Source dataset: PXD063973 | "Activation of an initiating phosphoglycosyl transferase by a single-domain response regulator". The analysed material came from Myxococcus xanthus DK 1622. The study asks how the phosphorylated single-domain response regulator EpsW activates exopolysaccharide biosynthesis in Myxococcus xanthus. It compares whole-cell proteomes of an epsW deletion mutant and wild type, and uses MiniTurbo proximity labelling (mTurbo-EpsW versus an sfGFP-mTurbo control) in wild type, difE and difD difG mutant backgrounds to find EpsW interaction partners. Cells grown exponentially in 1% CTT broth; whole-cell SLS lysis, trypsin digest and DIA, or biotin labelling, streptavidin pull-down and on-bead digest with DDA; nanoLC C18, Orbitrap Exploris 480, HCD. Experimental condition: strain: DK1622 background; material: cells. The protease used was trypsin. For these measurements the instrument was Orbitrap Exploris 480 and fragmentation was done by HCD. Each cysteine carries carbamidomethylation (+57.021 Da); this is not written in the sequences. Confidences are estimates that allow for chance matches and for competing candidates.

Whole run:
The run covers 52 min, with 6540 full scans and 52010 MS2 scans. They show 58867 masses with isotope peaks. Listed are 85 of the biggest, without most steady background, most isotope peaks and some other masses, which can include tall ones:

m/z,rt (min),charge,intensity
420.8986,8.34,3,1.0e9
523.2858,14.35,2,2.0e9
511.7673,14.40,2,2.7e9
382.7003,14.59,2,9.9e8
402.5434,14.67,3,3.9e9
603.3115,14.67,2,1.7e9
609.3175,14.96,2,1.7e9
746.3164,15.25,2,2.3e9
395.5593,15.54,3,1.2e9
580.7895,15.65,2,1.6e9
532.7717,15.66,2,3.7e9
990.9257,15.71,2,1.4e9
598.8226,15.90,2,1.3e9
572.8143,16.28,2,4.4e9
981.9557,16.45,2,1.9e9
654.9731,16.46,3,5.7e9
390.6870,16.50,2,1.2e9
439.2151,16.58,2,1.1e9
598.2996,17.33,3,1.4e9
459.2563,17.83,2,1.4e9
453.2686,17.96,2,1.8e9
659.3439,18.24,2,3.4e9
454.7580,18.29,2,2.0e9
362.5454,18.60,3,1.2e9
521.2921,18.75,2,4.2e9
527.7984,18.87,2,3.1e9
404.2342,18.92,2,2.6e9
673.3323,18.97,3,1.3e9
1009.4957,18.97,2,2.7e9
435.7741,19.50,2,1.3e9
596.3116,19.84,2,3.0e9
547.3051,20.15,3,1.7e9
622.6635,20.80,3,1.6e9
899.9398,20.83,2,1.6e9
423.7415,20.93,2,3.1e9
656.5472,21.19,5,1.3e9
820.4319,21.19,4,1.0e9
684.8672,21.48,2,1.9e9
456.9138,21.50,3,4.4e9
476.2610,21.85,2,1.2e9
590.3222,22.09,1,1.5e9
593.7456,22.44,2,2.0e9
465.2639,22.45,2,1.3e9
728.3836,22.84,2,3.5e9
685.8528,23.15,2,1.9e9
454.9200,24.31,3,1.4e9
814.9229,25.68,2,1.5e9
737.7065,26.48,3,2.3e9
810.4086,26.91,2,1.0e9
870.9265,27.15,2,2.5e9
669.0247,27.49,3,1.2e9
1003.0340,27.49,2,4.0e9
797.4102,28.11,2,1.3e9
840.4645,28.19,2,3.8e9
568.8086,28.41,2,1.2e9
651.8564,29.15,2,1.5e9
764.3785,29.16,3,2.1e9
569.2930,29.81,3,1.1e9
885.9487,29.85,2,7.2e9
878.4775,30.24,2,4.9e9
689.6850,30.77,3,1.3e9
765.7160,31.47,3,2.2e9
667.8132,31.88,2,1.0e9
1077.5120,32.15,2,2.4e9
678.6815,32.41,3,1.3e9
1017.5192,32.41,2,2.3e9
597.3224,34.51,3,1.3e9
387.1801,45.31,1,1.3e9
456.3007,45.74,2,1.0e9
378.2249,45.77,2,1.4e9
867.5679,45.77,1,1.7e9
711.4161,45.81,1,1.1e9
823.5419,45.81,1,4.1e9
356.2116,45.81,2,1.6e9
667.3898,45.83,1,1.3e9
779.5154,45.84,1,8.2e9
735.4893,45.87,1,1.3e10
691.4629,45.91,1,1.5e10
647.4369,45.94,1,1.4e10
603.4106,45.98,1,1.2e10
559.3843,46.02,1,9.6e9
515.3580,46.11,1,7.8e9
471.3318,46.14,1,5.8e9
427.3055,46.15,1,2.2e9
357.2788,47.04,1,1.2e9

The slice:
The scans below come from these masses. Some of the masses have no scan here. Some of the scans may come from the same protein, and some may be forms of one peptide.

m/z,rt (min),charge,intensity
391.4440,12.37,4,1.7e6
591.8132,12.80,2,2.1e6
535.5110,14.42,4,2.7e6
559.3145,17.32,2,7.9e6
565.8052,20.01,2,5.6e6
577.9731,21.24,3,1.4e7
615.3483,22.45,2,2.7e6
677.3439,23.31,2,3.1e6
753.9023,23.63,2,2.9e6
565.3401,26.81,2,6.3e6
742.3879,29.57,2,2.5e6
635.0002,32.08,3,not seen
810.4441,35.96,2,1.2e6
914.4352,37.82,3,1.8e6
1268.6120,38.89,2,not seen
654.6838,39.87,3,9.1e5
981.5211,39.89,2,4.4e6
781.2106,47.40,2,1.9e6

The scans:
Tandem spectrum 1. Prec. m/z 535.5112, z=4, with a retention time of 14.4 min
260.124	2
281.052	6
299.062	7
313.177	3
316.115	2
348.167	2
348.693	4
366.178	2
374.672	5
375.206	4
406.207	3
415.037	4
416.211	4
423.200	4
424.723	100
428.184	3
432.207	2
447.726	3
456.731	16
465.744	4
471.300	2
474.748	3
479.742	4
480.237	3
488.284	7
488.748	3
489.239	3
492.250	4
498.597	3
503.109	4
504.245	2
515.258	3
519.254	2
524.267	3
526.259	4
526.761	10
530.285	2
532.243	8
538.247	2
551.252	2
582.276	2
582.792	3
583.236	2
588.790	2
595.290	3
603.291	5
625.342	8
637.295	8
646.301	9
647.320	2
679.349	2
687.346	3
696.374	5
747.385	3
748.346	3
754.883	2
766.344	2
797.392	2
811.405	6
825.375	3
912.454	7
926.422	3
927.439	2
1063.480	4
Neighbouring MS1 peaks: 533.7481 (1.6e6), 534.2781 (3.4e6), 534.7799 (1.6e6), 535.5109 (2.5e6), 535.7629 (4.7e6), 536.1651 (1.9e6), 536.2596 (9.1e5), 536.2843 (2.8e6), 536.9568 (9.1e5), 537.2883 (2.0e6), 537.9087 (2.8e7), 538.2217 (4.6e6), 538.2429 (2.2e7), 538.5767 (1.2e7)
Peak annotations:
316.115 → int(AED)
348.167 → b3-H2O
366.178 → b3
374.672 → b6-H2O++
375.206 → y3
416.211 → y7-NH3++
423.200 → b7-H2O++
424.723 → y7++
432.207 → b7++
479.742 → b8-H2O++
480.237 → b8-NH3++
488.748 → b8++
515.258 → b9-H2O++
524.267 → b9++
538.247 → y9-NH3++
582.276 → y10++
588.790 → b10++
595.290 → y5
603.291 → int(PRGYE)
637.295 → b11-H2O++
646.301 → b11++
687.346 → y12++
748.346 → b6-H2O
766.344 → b6
Assignment: EVHERDPLAEDPRGYEAR
Estimated probability: 0.99
Could also be: nothing close

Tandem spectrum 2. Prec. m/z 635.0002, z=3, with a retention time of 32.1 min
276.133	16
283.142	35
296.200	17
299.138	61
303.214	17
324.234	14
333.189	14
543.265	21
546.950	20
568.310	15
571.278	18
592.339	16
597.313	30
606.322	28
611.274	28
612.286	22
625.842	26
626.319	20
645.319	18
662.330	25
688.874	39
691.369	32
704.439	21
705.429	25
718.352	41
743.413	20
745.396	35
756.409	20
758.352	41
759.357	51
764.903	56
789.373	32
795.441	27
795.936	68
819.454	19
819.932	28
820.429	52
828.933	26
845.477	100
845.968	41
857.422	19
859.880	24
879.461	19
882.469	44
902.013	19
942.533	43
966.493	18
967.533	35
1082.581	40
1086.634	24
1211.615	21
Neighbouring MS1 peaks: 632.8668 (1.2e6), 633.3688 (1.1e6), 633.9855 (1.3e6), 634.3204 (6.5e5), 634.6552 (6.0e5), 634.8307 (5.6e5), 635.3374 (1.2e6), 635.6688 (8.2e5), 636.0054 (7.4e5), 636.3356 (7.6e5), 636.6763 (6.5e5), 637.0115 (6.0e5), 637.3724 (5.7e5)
Peak annotations:
303.214 → y2
597.313 → y10-H2O++
606.322 → y10++
691.369 → y12++
764.903 → y13++
795.441 → y6
819.932 → y14-H2O++
820.429 → y14-NH3++
828.933 → y14++
882.469 → y7
1082.581 → y9
1211.615 → y10
Assignment: FVQFGIESLSESYLKR
Estimated probability: 0.90
Could also be: nothing close

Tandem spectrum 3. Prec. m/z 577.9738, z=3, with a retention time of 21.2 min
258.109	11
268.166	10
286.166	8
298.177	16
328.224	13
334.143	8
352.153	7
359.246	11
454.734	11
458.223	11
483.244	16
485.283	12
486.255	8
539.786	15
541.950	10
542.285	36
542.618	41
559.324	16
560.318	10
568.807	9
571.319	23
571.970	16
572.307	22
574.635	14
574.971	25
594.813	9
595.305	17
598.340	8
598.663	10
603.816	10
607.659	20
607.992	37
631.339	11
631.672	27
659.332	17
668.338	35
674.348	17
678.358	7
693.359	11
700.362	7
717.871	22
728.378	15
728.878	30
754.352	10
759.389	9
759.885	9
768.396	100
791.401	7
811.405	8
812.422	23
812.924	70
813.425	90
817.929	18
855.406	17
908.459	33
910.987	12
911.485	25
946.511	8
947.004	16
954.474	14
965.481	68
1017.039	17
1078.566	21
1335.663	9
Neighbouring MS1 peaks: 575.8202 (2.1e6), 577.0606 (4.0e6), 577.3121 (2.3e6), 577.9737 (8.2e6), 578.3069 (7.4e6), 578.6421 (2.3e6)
Peak annotations:
258.109 → int(EQ)
268.166 → int(LGP)
298.177 → b3
454.734 → y8++
458.223 → int(TVEQ)
483.244 → y9++
539.786 → y10++
559.324 → y5
571.970 → parent-H2O+++
572.307 → parent-H2O+++ iso1
594.813 → y11-H2O++
595.305 → y11-NH3++
603.816 → y11++
659.332 → y12-H2O++
668.338 → y12++
674.348 → y6
717.871 → y13++
759.389 → y14-H2O++
759.885 → y14-NH3++
768.396 → y14++
811.405 → y7
817.929 → y15++
908.459 → y8
965.481 → y9
1078.566 → y10
1335.663 → y12
Assignment: PVTVEQLGPHDAEALR
Estimated probability: 0.99
Could also be: nothing close

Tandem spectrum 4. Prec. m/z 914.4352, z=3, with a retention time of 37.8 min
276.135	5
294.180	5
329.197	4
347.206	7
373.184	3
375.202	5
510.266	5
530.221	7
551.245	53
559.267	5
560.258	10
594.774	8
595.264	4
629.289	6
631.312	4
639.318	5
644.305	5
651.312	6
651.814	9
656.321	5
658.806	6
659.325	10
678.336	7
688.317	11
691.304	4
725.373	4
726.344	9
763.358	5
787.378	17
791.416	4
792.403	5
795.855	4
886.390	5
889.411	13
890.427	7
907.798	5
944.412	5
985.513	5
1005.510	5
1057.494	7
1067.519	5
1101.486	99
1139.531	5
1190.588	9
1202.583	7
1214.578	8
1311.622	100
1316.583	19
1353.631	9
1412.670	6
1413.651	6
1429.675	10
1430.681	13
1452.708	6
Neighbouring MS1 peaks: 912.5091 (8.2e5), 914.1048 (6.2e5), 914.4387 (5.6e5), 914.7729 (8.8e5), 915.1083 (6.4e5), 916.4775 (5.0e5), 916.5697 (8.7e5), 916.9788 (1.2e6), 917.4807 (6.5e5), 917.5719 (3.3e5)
Peak annotations:
329.197 → y3-H2O
347.206 → y3
373.184 → b4
510.266 → y4
551.245 → y9++
559.267 → b5
639.318 → y5
656.321 → y11++
688.317 → b6
726.344 → y6
787.378 → b7
889.411 → y7
1101.486 → y9
1214.578 → y10
1311.622 → y11
1316.583 → b12
1412.670 → b13-NH3
1429.675 → b13
1430.681 → b13 iso1
Assignment: GAPFWEVSDVNNLPIPDYSEYATR with an M+1 precursor
Estimated probability: 0.99
Could also be: nothing close

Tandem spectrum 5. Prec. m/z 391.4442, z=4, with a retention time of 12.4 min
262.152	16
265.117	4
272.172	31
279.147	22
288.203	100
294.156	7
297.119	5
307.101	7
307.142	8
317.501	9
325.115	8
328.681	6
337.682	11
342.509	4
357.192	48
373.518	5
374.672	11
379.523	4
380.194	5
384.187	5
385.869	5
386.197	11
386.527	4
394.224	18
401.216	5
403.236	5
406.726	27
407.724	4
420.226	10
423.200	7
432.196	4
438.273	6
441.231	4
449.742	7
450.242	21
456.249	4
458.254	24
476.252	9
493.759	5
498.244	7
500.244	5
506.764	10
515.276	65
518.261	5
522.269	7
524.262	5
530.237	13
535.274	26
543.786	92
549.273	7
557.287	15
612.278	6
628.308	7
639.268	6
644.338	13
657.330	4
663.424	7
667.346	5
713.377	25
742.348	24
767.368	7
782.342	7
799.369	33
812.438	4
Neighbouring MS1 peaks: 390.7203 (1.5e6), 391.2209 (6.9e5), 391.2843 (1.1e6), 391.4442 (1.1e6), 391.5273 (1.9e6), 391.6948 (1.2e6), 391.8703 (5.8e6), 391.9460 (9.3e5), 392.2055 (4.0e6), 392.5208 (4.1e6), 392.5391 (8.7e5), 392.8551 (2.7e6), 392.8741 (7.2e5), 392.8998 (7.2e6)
Peak annotations:
272.172 → y2
374.672 → b6-H2O++
423.200 → b7-H2O++
432.196 → b7++
524.262 → b9++
Assignment: EVHERDPLAEDPR
Estimated probability: 0.50
Could also be: nothing close

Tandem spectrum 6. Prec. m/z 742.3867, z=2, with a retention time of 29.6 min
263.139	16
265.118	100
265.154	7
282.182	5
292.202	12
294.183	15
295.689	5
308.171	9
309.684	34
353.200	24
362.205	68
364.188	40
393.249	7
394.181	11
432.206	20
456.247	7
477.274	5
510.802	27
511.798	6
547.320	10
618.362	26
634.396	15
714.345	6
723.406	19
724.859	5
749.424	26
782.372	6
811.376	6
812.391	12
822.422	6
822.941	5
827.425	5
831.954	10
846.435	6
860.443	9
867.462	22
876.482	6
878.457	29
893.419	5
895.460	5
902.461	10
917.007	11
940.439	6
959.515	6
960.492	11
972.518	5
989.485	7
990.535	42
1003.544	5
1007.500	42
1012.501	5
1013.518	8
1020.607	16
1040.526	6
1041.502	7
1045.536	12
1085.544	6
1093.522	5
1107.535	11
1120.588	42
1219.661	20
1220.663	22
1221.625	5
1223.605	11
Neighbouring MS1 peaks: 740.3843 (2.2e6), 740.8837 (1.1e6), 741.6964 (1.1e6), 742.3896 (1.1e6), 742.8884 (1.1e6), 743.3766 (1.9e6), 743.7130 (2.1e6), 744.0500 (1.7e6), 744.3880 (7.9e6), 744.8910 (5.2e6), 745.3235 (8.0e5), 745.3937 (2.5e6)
Peak annotations:
265.118 → b2
294.183 → y2
364.188 → b3
393.249 → y3
477.274 → b4
634.396 → y6
749.424 → y7
860.443 → y8-H2O
878.457 → y8
989.485 → y9-H2O
1007.500 → y9
1120.588 → y10
1219.661 → y11
1220.663 → y11 iso1
Assignment: TYVLEEN(deam)GALVFK
Estimated probability: 0.99
Could also be: nothing close

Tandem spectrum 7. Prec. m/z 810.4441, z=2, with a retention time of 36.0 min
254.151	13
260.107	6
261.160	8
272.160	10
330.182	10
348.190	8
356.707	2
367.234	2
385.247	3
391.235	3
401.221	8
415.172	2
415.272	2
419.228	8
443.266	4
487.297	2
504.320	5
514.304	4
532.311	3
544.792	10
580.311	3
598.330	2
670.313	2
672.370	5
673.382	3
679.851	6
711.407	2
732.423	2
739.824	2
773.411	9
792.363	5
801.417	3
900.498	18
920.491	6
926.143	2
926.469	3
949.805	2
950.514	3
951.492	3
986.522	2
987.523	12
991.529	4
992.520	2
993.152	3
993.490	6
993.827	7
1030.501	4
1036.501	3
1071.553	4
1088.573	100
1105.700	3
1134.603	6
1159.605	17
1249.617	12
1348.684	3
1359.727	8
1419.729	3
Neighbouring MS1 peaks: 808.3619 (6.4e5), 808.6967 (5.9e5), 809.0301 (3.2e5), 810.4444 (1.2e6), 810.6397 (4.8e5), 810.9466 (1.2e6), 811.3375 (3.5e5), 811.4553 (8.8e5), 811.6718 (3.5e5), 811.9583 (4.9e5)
Peak annotations:
254.151 → int(SLA-H2O)
261.160 → b2
272.160 → int(SLA)
330.182 → b3-H2O
348.190 → b3
385.247 → int(LSLA)
443.266 → b4-H2O
504.320 → a5
514.304 → b5-H2O
532.311 → b5
544.792 → y10++
580.311 → y11++
672.370 → y6
773.411 → y7
920.491 → y8
991.529 → y9
1071.553 → y10-NH3
1088.573 → y10
1159.605 → y11
1359.727 → y13
Assignment: FLSLAPAFTPELASR
Estimated probability: 0.99
Could also be: nothing close

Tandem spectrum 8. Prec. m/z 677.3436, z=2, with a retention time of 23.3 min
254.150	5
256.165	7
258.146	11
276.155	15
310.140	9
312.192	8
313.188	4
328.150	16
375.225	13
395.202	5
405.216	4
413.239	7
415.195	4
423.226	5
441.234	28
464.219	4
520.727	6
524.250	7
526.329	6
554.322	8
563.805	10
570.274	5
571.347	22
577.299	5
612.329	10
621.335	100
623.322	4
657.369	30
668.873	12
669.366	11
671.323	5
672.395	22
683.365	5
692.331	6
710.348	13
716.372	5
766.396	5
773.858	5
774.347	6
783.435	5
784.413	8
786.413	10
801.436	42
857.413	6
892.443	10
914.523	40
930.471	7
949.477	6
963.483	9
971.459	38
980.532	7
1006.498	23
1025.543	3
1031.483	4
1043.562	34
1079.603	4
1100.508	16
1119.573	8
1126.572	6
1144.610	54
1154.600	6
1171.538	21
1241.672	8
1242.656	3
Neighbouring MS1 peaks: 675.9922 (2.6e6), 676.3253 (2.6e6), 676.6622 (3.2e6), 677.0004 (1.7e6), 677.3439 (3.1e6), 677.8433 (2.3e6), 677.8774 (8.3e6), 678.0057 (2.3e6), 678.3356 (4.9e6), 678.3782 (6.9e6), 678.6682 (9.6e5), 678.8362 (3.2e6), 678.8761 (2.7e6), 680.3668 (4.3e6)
Peak annotations:
405.216 → b4
657.369 → y6
786.413 → y7
949.477 → y8
1006.498 → y9
1119.573 → y10
Assignment: YALGYEPLSANR
Estimated probability: 0.90
Could also be: nothing close
Another precursor seems to contribute: LPTEIETPVVEK/2 at m/z 677.88, with y2 276.155, b3 312.192, y3 375.225, b4 441.234, b5 554.322, y5 571.347, y6 672.395, b6 683.365, b7 784.413, y7 801.436, y8 914.523, b9 980.532, y9 1043.562, b10 1079.603, y10 1144.610, y11 1241.672

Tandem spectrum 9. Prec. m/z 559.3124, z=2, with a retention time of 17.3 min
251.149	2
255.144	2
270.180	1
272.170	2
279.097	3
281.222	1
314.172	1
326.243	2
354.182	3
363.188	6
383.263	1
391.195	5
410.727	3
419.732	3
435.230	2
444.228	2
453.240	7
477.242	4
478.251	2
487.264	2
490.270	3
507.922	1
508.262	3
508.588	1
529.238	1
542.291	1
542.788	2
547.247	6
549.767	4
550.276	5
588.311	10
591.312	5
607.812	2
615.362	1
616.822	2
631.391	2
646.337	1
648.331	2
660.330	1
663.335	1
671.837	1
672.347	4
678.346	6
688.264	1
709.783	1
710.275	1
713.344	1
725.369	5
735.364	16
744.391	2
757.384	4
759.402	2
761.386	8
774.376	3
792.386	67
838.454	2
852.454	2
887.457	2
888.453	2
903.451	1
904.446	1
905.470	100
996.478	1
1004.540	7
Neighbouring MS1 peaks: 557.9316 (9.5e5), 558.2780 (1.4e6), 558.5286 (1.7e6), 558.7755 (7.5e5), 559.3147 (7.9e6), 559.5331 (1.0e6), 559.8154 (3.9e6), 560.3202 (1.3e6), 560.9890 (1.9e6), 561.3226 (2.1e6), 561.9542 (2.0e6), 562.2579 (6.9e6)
Peak annotations:
270.180 → int(VLG)
326.243 → b3
383.263 → b4
391.195 → y3
444.228 → y9-H2O++
453.240 → y9++
490.270 → y4
591.312 → y5
660.330 → y6-H2O
678.346 → y6
735.364 → y7
774.376 → y8-H2O
792.386 → y8
887.457 → y9-H2O
888.453 → y9-NH3
905.470 → y9
1004.540 → y10
Assignment: IVLGGSTVSER
Estimated probability: 0.99
Could also be: nothing close

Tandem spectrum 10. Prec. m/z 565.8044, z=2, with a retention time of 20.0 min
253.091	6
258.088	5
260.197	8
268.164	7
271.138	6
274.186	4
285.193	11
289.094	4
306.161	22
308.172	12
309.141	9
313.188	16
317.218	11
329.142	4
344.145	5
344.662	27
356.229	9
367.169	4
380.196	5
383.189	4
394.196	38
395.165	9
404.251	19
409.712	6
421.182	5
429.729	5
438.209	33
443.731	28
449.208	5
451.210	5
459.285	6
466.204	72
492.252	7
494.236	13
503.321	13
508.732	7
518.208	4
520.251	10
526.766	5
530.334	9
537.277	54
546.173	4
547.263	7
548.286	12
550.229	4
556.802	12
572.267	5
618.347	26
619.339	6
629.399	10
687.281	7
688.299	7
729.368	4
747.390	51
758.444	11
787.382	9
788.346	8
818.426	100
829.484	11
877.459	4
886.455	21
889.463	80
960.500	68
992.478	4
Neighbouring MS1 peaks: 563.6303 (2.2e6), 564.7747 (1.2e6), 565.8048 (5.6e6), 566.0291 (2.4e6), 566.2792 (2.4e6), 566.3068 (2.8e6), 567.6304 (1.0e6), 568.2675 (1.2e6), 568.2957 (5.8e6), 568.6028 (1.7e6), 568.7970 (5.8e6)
Peak annotations:
260.197 → y2
285.193 → a4
313.188 → b4
317.218 → y3
344.145 → int(EDV)
404.251 → y4
503.321 → y5
556.802 → parent-H2O++
618.347 → y6
747.390 → y7
818.426 → y8
889.463 → y9
960.500 → y10
Assignment: GLAAAEDVSGLK
Estimated probability: 0.99
Could also be: nothing close

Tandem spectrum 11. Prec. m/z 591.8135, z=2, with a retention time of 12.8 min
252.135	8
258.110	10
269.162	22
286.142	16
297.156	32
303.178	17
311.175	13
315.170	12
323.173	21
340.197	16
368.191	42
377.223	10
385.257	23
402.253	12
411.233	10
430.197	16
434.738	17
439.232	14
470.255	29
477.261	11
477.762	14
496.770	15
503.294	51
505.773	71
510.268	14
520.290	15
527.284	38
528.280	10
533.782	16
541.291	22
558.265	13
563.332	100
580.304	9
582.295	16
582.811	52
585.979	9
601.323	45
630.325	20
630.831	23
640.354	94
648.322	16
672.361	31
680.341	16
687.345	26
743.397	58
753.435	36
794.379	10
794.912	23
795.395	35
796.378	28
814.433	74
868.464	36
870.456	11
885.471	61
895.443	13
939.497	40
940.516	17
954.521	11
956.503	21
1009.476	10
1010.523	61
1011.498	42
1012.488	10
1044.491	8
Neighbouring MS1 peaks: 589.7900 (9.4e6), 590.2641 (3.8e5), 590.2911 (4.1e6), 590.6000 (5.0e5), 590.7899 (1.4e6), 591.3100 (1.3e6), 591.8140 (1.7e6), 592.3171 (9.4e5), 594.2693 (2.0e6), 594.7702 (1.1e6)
Peak annotations:
258.110 → int(AAD)
297.156 → b4-H2O
303.178 → y3
315.170 → b4
377.223 → y7++
402.253 → y4
430.197 → b5
434.738 → y8++
470.255 → y9++
496.770 → y10-H2O++
503.294 → y5
505.773 → y10++
541.291 → y11++
582.811 → parent-H2O++
640.354 → y6
680.341 → b7
753.435 → y7
868.464 → y8
939.497 → y9
1010.523 → y10
Assignment: TAAADLHTVAGR
Estimated probability: 0.99
Could also be: nothing close

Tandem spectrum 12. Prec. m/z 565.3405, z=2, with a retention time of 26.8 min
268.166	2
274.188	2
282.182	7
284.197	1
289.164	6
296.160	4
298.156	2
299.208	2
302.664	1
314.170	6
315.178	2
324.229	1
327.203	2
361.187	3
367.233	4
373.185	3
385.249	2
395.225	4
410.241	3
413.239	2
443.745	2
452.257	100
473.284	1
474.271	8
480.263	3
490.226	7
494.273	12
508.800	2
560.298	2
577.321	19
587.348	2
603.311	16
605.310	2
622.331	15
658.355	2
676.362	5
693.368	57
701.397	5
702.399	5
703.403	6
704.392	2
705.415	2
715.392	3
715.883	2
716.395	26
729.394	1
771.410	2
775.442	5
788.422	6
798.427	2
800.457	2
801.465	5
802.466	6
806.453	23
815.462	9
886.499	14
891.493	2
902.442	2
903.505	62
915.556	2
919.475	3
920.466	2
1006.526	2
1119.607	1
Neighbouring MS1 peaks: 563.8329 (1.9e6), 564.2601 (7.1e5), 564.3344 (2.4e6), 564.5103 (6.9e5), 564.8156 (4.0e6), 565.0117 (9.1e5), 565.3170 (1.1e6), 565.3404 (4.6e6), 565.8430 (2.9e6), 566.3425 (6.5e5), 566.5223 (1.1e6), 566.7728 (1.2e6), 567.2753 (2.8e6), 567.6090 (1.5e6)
Peak annotations:
274.188 → y2
282.182 → int(PLA)
324.229 → b3
410.241 → int(PLAQ)
443.745 → y8-NH3++
452.257 → y8++
494.273 → y4
508.800 → y9++
605.310 → y5-NH3
622.331 → y5
693.368 → y6
806.453 → y7
903.505 → y8
Assignment: LLPLAQGYVR
Estimated probability: 0.99
Could also be: nothing close
Another precursor seems to contribute: ELAVLLEEGR/2 at m/z 564.82, with b3 314.170, y3 361.187, b4 413.239, y4 490.226, y5 603.311, y6 716.395, y7 815.462, y8 886.499

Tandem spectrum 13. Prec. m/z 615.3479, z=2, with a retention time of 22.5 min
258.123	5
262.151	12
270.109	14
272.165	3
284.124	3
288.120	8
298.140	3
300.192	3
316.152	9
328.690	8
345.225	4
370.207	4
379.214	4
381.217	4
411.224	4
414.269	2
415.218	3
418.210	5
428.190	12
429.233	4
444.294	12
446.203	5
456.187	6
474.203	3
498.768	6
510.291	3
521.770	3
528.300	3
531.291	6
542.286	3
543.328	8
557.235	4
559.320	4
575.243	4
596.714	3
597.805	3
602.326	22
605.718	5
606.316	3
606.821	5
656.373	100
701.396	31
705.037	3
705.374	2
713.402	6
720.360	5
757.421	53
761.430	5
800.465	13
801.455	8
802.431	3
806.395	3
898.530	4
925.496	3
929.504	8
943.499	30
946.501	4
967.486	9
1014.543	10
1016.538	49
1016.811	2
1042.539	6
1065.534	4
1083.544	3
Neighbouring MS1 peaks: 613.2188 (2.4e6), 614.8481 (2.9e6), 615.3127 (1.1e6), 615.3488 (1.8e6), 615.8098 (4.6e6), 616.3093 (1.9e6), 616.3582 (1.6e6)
Peak annotations:
298.140 → int(VSE-H2O)
300.192 → b3
316.152 → int(VSE)
411.224 → b4-H2O
415.218 → int(VSEV)
418.210 → y3
429.233 → b4
510.291 → b5-H2O
528.300 → b5
531.291 → y4
602.326 → y5
701.396 → y6
800.465 → y7
929.504 → y8
1016.538 → y9
Assignment: LVSEVVALNER with an M+1 precursor
Estimated probability: 0.99
Could also be: nothing close

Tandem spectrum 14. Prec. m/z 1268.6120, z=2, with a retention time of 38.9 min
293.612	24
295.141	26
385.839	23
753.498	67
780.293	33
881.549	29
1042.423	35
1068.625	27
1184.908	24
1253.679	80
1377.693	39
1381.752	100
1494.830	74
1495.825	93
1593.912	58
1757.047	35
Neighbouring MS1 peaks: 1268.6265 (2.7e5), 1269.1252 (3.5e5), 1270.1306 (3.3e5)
Peak annotations:
753.498 → y7
780.293 → b6
881.549 → y8
1042.423 → b8
1253.679 → y12
1381.752 → y13
1494.830 → y14
1495.825 → y14 iso1
1593.912 → y15
Assignment: ELDCFDYVIQGEGEQPLLALAR
Estimated probability: 0.90
Could also be: nothing close

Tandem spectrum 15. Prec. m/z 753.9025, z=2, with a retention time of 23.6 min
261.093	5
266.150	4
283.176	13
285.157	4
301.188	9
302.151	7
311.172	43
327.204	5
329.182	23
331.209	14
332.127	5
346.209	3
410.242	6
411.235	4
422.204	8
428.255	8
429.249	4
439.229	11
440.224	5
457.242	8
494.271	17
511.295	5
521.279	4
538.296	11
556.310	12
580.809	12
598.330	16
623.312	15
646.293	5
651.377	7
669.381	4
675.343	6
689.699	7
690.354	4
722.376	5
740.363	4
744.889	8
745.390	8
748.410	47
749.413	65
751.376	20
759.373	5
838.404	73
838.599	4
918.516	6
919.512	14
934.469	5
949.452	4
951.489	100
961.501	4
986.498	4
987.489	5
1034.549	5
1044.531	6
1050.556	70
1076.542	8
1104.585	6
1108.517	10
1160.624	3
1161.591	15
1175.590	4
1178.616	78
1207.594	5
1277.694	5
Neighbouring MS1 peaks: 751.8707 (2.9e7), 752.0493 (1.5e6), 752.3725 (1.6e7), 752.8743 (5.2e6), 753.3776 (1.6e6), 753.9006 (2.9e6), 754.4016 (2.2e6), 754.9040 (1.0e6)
Peak annotations:
301.188 → a4
311.172 → b4-H2O
327.204 → int(VQV)
329.182 → b4
331.209 → y3
429.249 → a5
439.229 → b5-H2O
457.242 → b5
494.271 → y4
538.296 → b6-H2O
556.310 → b6
580.809 → y10-H2O++
623.312 → y5
651.377 → b7-H2O
669.381 → b7
744.889 → parent-H2O++
745.390 → parent-NH3++
751.376 → y6
838.404 → y7
934.469 → y8-NH3
951.489 → y8
1050.556 → y9
1160.624 → y10-H2O
1161.591 → y10-NH3
1178.616 → y10
1277.694 → y11
Assignment: GATVQVLSQEYGVR
Estimated probability: 0.99
Could also be: nothing close

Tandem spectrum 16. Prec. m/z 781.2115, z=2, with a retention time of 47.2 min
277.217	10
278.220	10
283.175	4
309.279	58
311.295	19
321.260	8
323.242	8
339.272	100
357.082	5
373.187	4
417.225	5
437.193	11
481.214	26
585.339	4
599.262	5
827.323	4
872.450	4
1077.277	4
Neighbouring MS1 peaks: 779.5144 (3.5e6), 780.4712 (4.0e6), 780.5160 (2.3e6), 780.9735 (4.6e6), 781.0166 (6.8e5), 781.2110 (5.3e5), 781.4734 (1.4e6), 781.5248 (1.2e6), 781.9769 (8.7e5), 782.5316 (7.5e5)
Peak annotations: no ion series assigned
Assignment: unknown

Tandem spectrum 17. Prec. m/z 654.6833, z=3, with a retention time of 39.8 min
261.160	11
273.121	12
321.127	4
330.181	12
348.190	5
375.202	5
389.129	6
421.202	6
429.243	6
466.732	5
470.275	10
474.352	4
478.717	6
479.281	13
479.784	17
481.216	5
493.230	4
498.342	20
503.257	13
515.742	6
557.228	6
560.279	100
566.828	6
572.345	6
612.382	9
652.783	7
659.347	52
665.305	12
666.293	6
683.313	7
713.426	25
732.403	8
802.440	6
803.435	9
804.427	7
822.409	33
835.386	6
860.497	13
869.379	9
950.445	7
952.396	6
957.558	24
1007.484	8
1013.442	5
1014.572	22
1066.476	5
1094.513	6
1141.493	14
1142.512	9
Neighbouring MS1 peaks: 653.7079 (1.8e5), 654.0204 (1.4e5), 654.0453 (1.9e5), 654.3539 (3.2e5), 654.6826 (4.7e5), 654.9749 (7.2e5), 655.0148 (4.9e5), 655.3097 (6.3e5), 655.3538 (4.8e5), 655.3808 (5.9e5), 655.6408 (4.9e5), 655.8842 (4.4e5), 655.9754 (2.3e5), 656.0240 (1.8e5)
Peak annotations:
261.160 → b2
330.181 → b3-H2O
348.190 → b3
389.129 → int(SADD)
429.243 → b4-H2O
470.275 → y8-H2O++
479.281 → y8++
498.342 → y4
612.382 → y5
713.426 → y6
835.386 → b8
860.497 → y7
957.558 → y8
1014.572 → y9
Assignment: LFSVSADDLGPFTNPLLR
Estimated probability: 0.99
Could also be: nothing close
Another precursor seems to contribute: NAHSATTWSGQYVGGAEAR/3 at m/z 654.97, with b5 481.216, y5 503.257, y6 560.279, y7 659.347, b7 683.313, y8 822.409, y10 1007.484, b10 1013.442

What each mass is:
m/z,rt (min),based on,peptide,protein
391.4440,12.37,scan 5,EVHERDPLAEDPR (uncertain),"N-acetyltransferase domain-containing protein (Q1DCU9), if the peptide is right"
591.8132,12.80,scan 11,TAAADLHTVAGR,MXAN_4974
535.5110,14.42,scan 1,EVHERDPLAEDPRGYEAR,N-acetyltransferase domain-containing protein (Q1DCU9)
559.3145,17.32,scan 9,IVLGGSTVSER,Radical SAM domain protein (Q1D3K5)
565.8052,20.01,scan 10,GLAAAEDVSGLK,Radical SAM domain protein (Q1D3K5)
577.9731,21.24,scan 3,PVTVEQLGPHDAEALR,N-acetyltransferase domain-containing protein (Q1DCU9)
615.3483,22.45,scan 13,LVSEVVALNER with an M+1 precursor,Radical SAM domain protein (Q1D3K5)
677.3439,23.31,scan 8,YALGYEPLSANR,Radical SAM domain protein (Q1D3K5)
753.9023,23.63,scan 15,GATVQVLSQEYGVR,Radical SAM domain protein (Q1D3K5)
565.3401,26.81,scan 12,LLPLAQGYVR,N-acetyltransferase domain-containing protein (Q1DCU9)
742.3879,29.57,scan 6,TYVLEEN(deam)GALVFK,N-acetyltransferase domain-containing protein (Q1DCU9)
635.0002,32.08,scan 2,FVQFGIESLSESYLKR,Radical SAM domain protein (Q1D3K5)
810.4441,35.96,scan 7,FLSLAPAFTPELASR,Radical SAM domain protein (Q1D3K5)
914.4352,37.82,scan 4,GAPFWEVSDVNNLPIPDYSEYATR with an M+1 precursor,Radical SAM domain protein (Q1D3K5)
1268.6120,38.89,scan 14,ELDCFDYVIQGEGEQPLLALAR,Radical SAM domain protein (Q1D3K5)
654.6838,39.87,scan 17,LFSVSADDLGPFTNPLLR,N-acetyltransferase domain-containing protein (Q1DCU9)
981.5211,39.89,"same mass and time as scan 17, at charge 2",LFSVSADDLGPFTNPLLR,N-acetyltransferase domain-containing protein (Q1DCU9)
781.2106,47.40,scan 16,unknown,-

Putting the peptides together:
- Scans 1, 3, 6, 12 and 17: 5 peptides of N-acetyltransferase domain-containing protein (MXAN_1267, Q1DCU9). These scans cover residues 24-39, 146-163, 173-200 and 210-222 of its 300 residues. Scan 5 may belong here too.
- Scans 2, 4, 7, 8, 9, 10, 13, 14 and 15: 9 peptides of Radical SAM domain protein (MXAN_4600, Q1D3K5). These scans cover residues 171-181, 189-222, 236-259, 312-322, 379-394, 444-455, 461-474 and 620-634 of its 675 residues.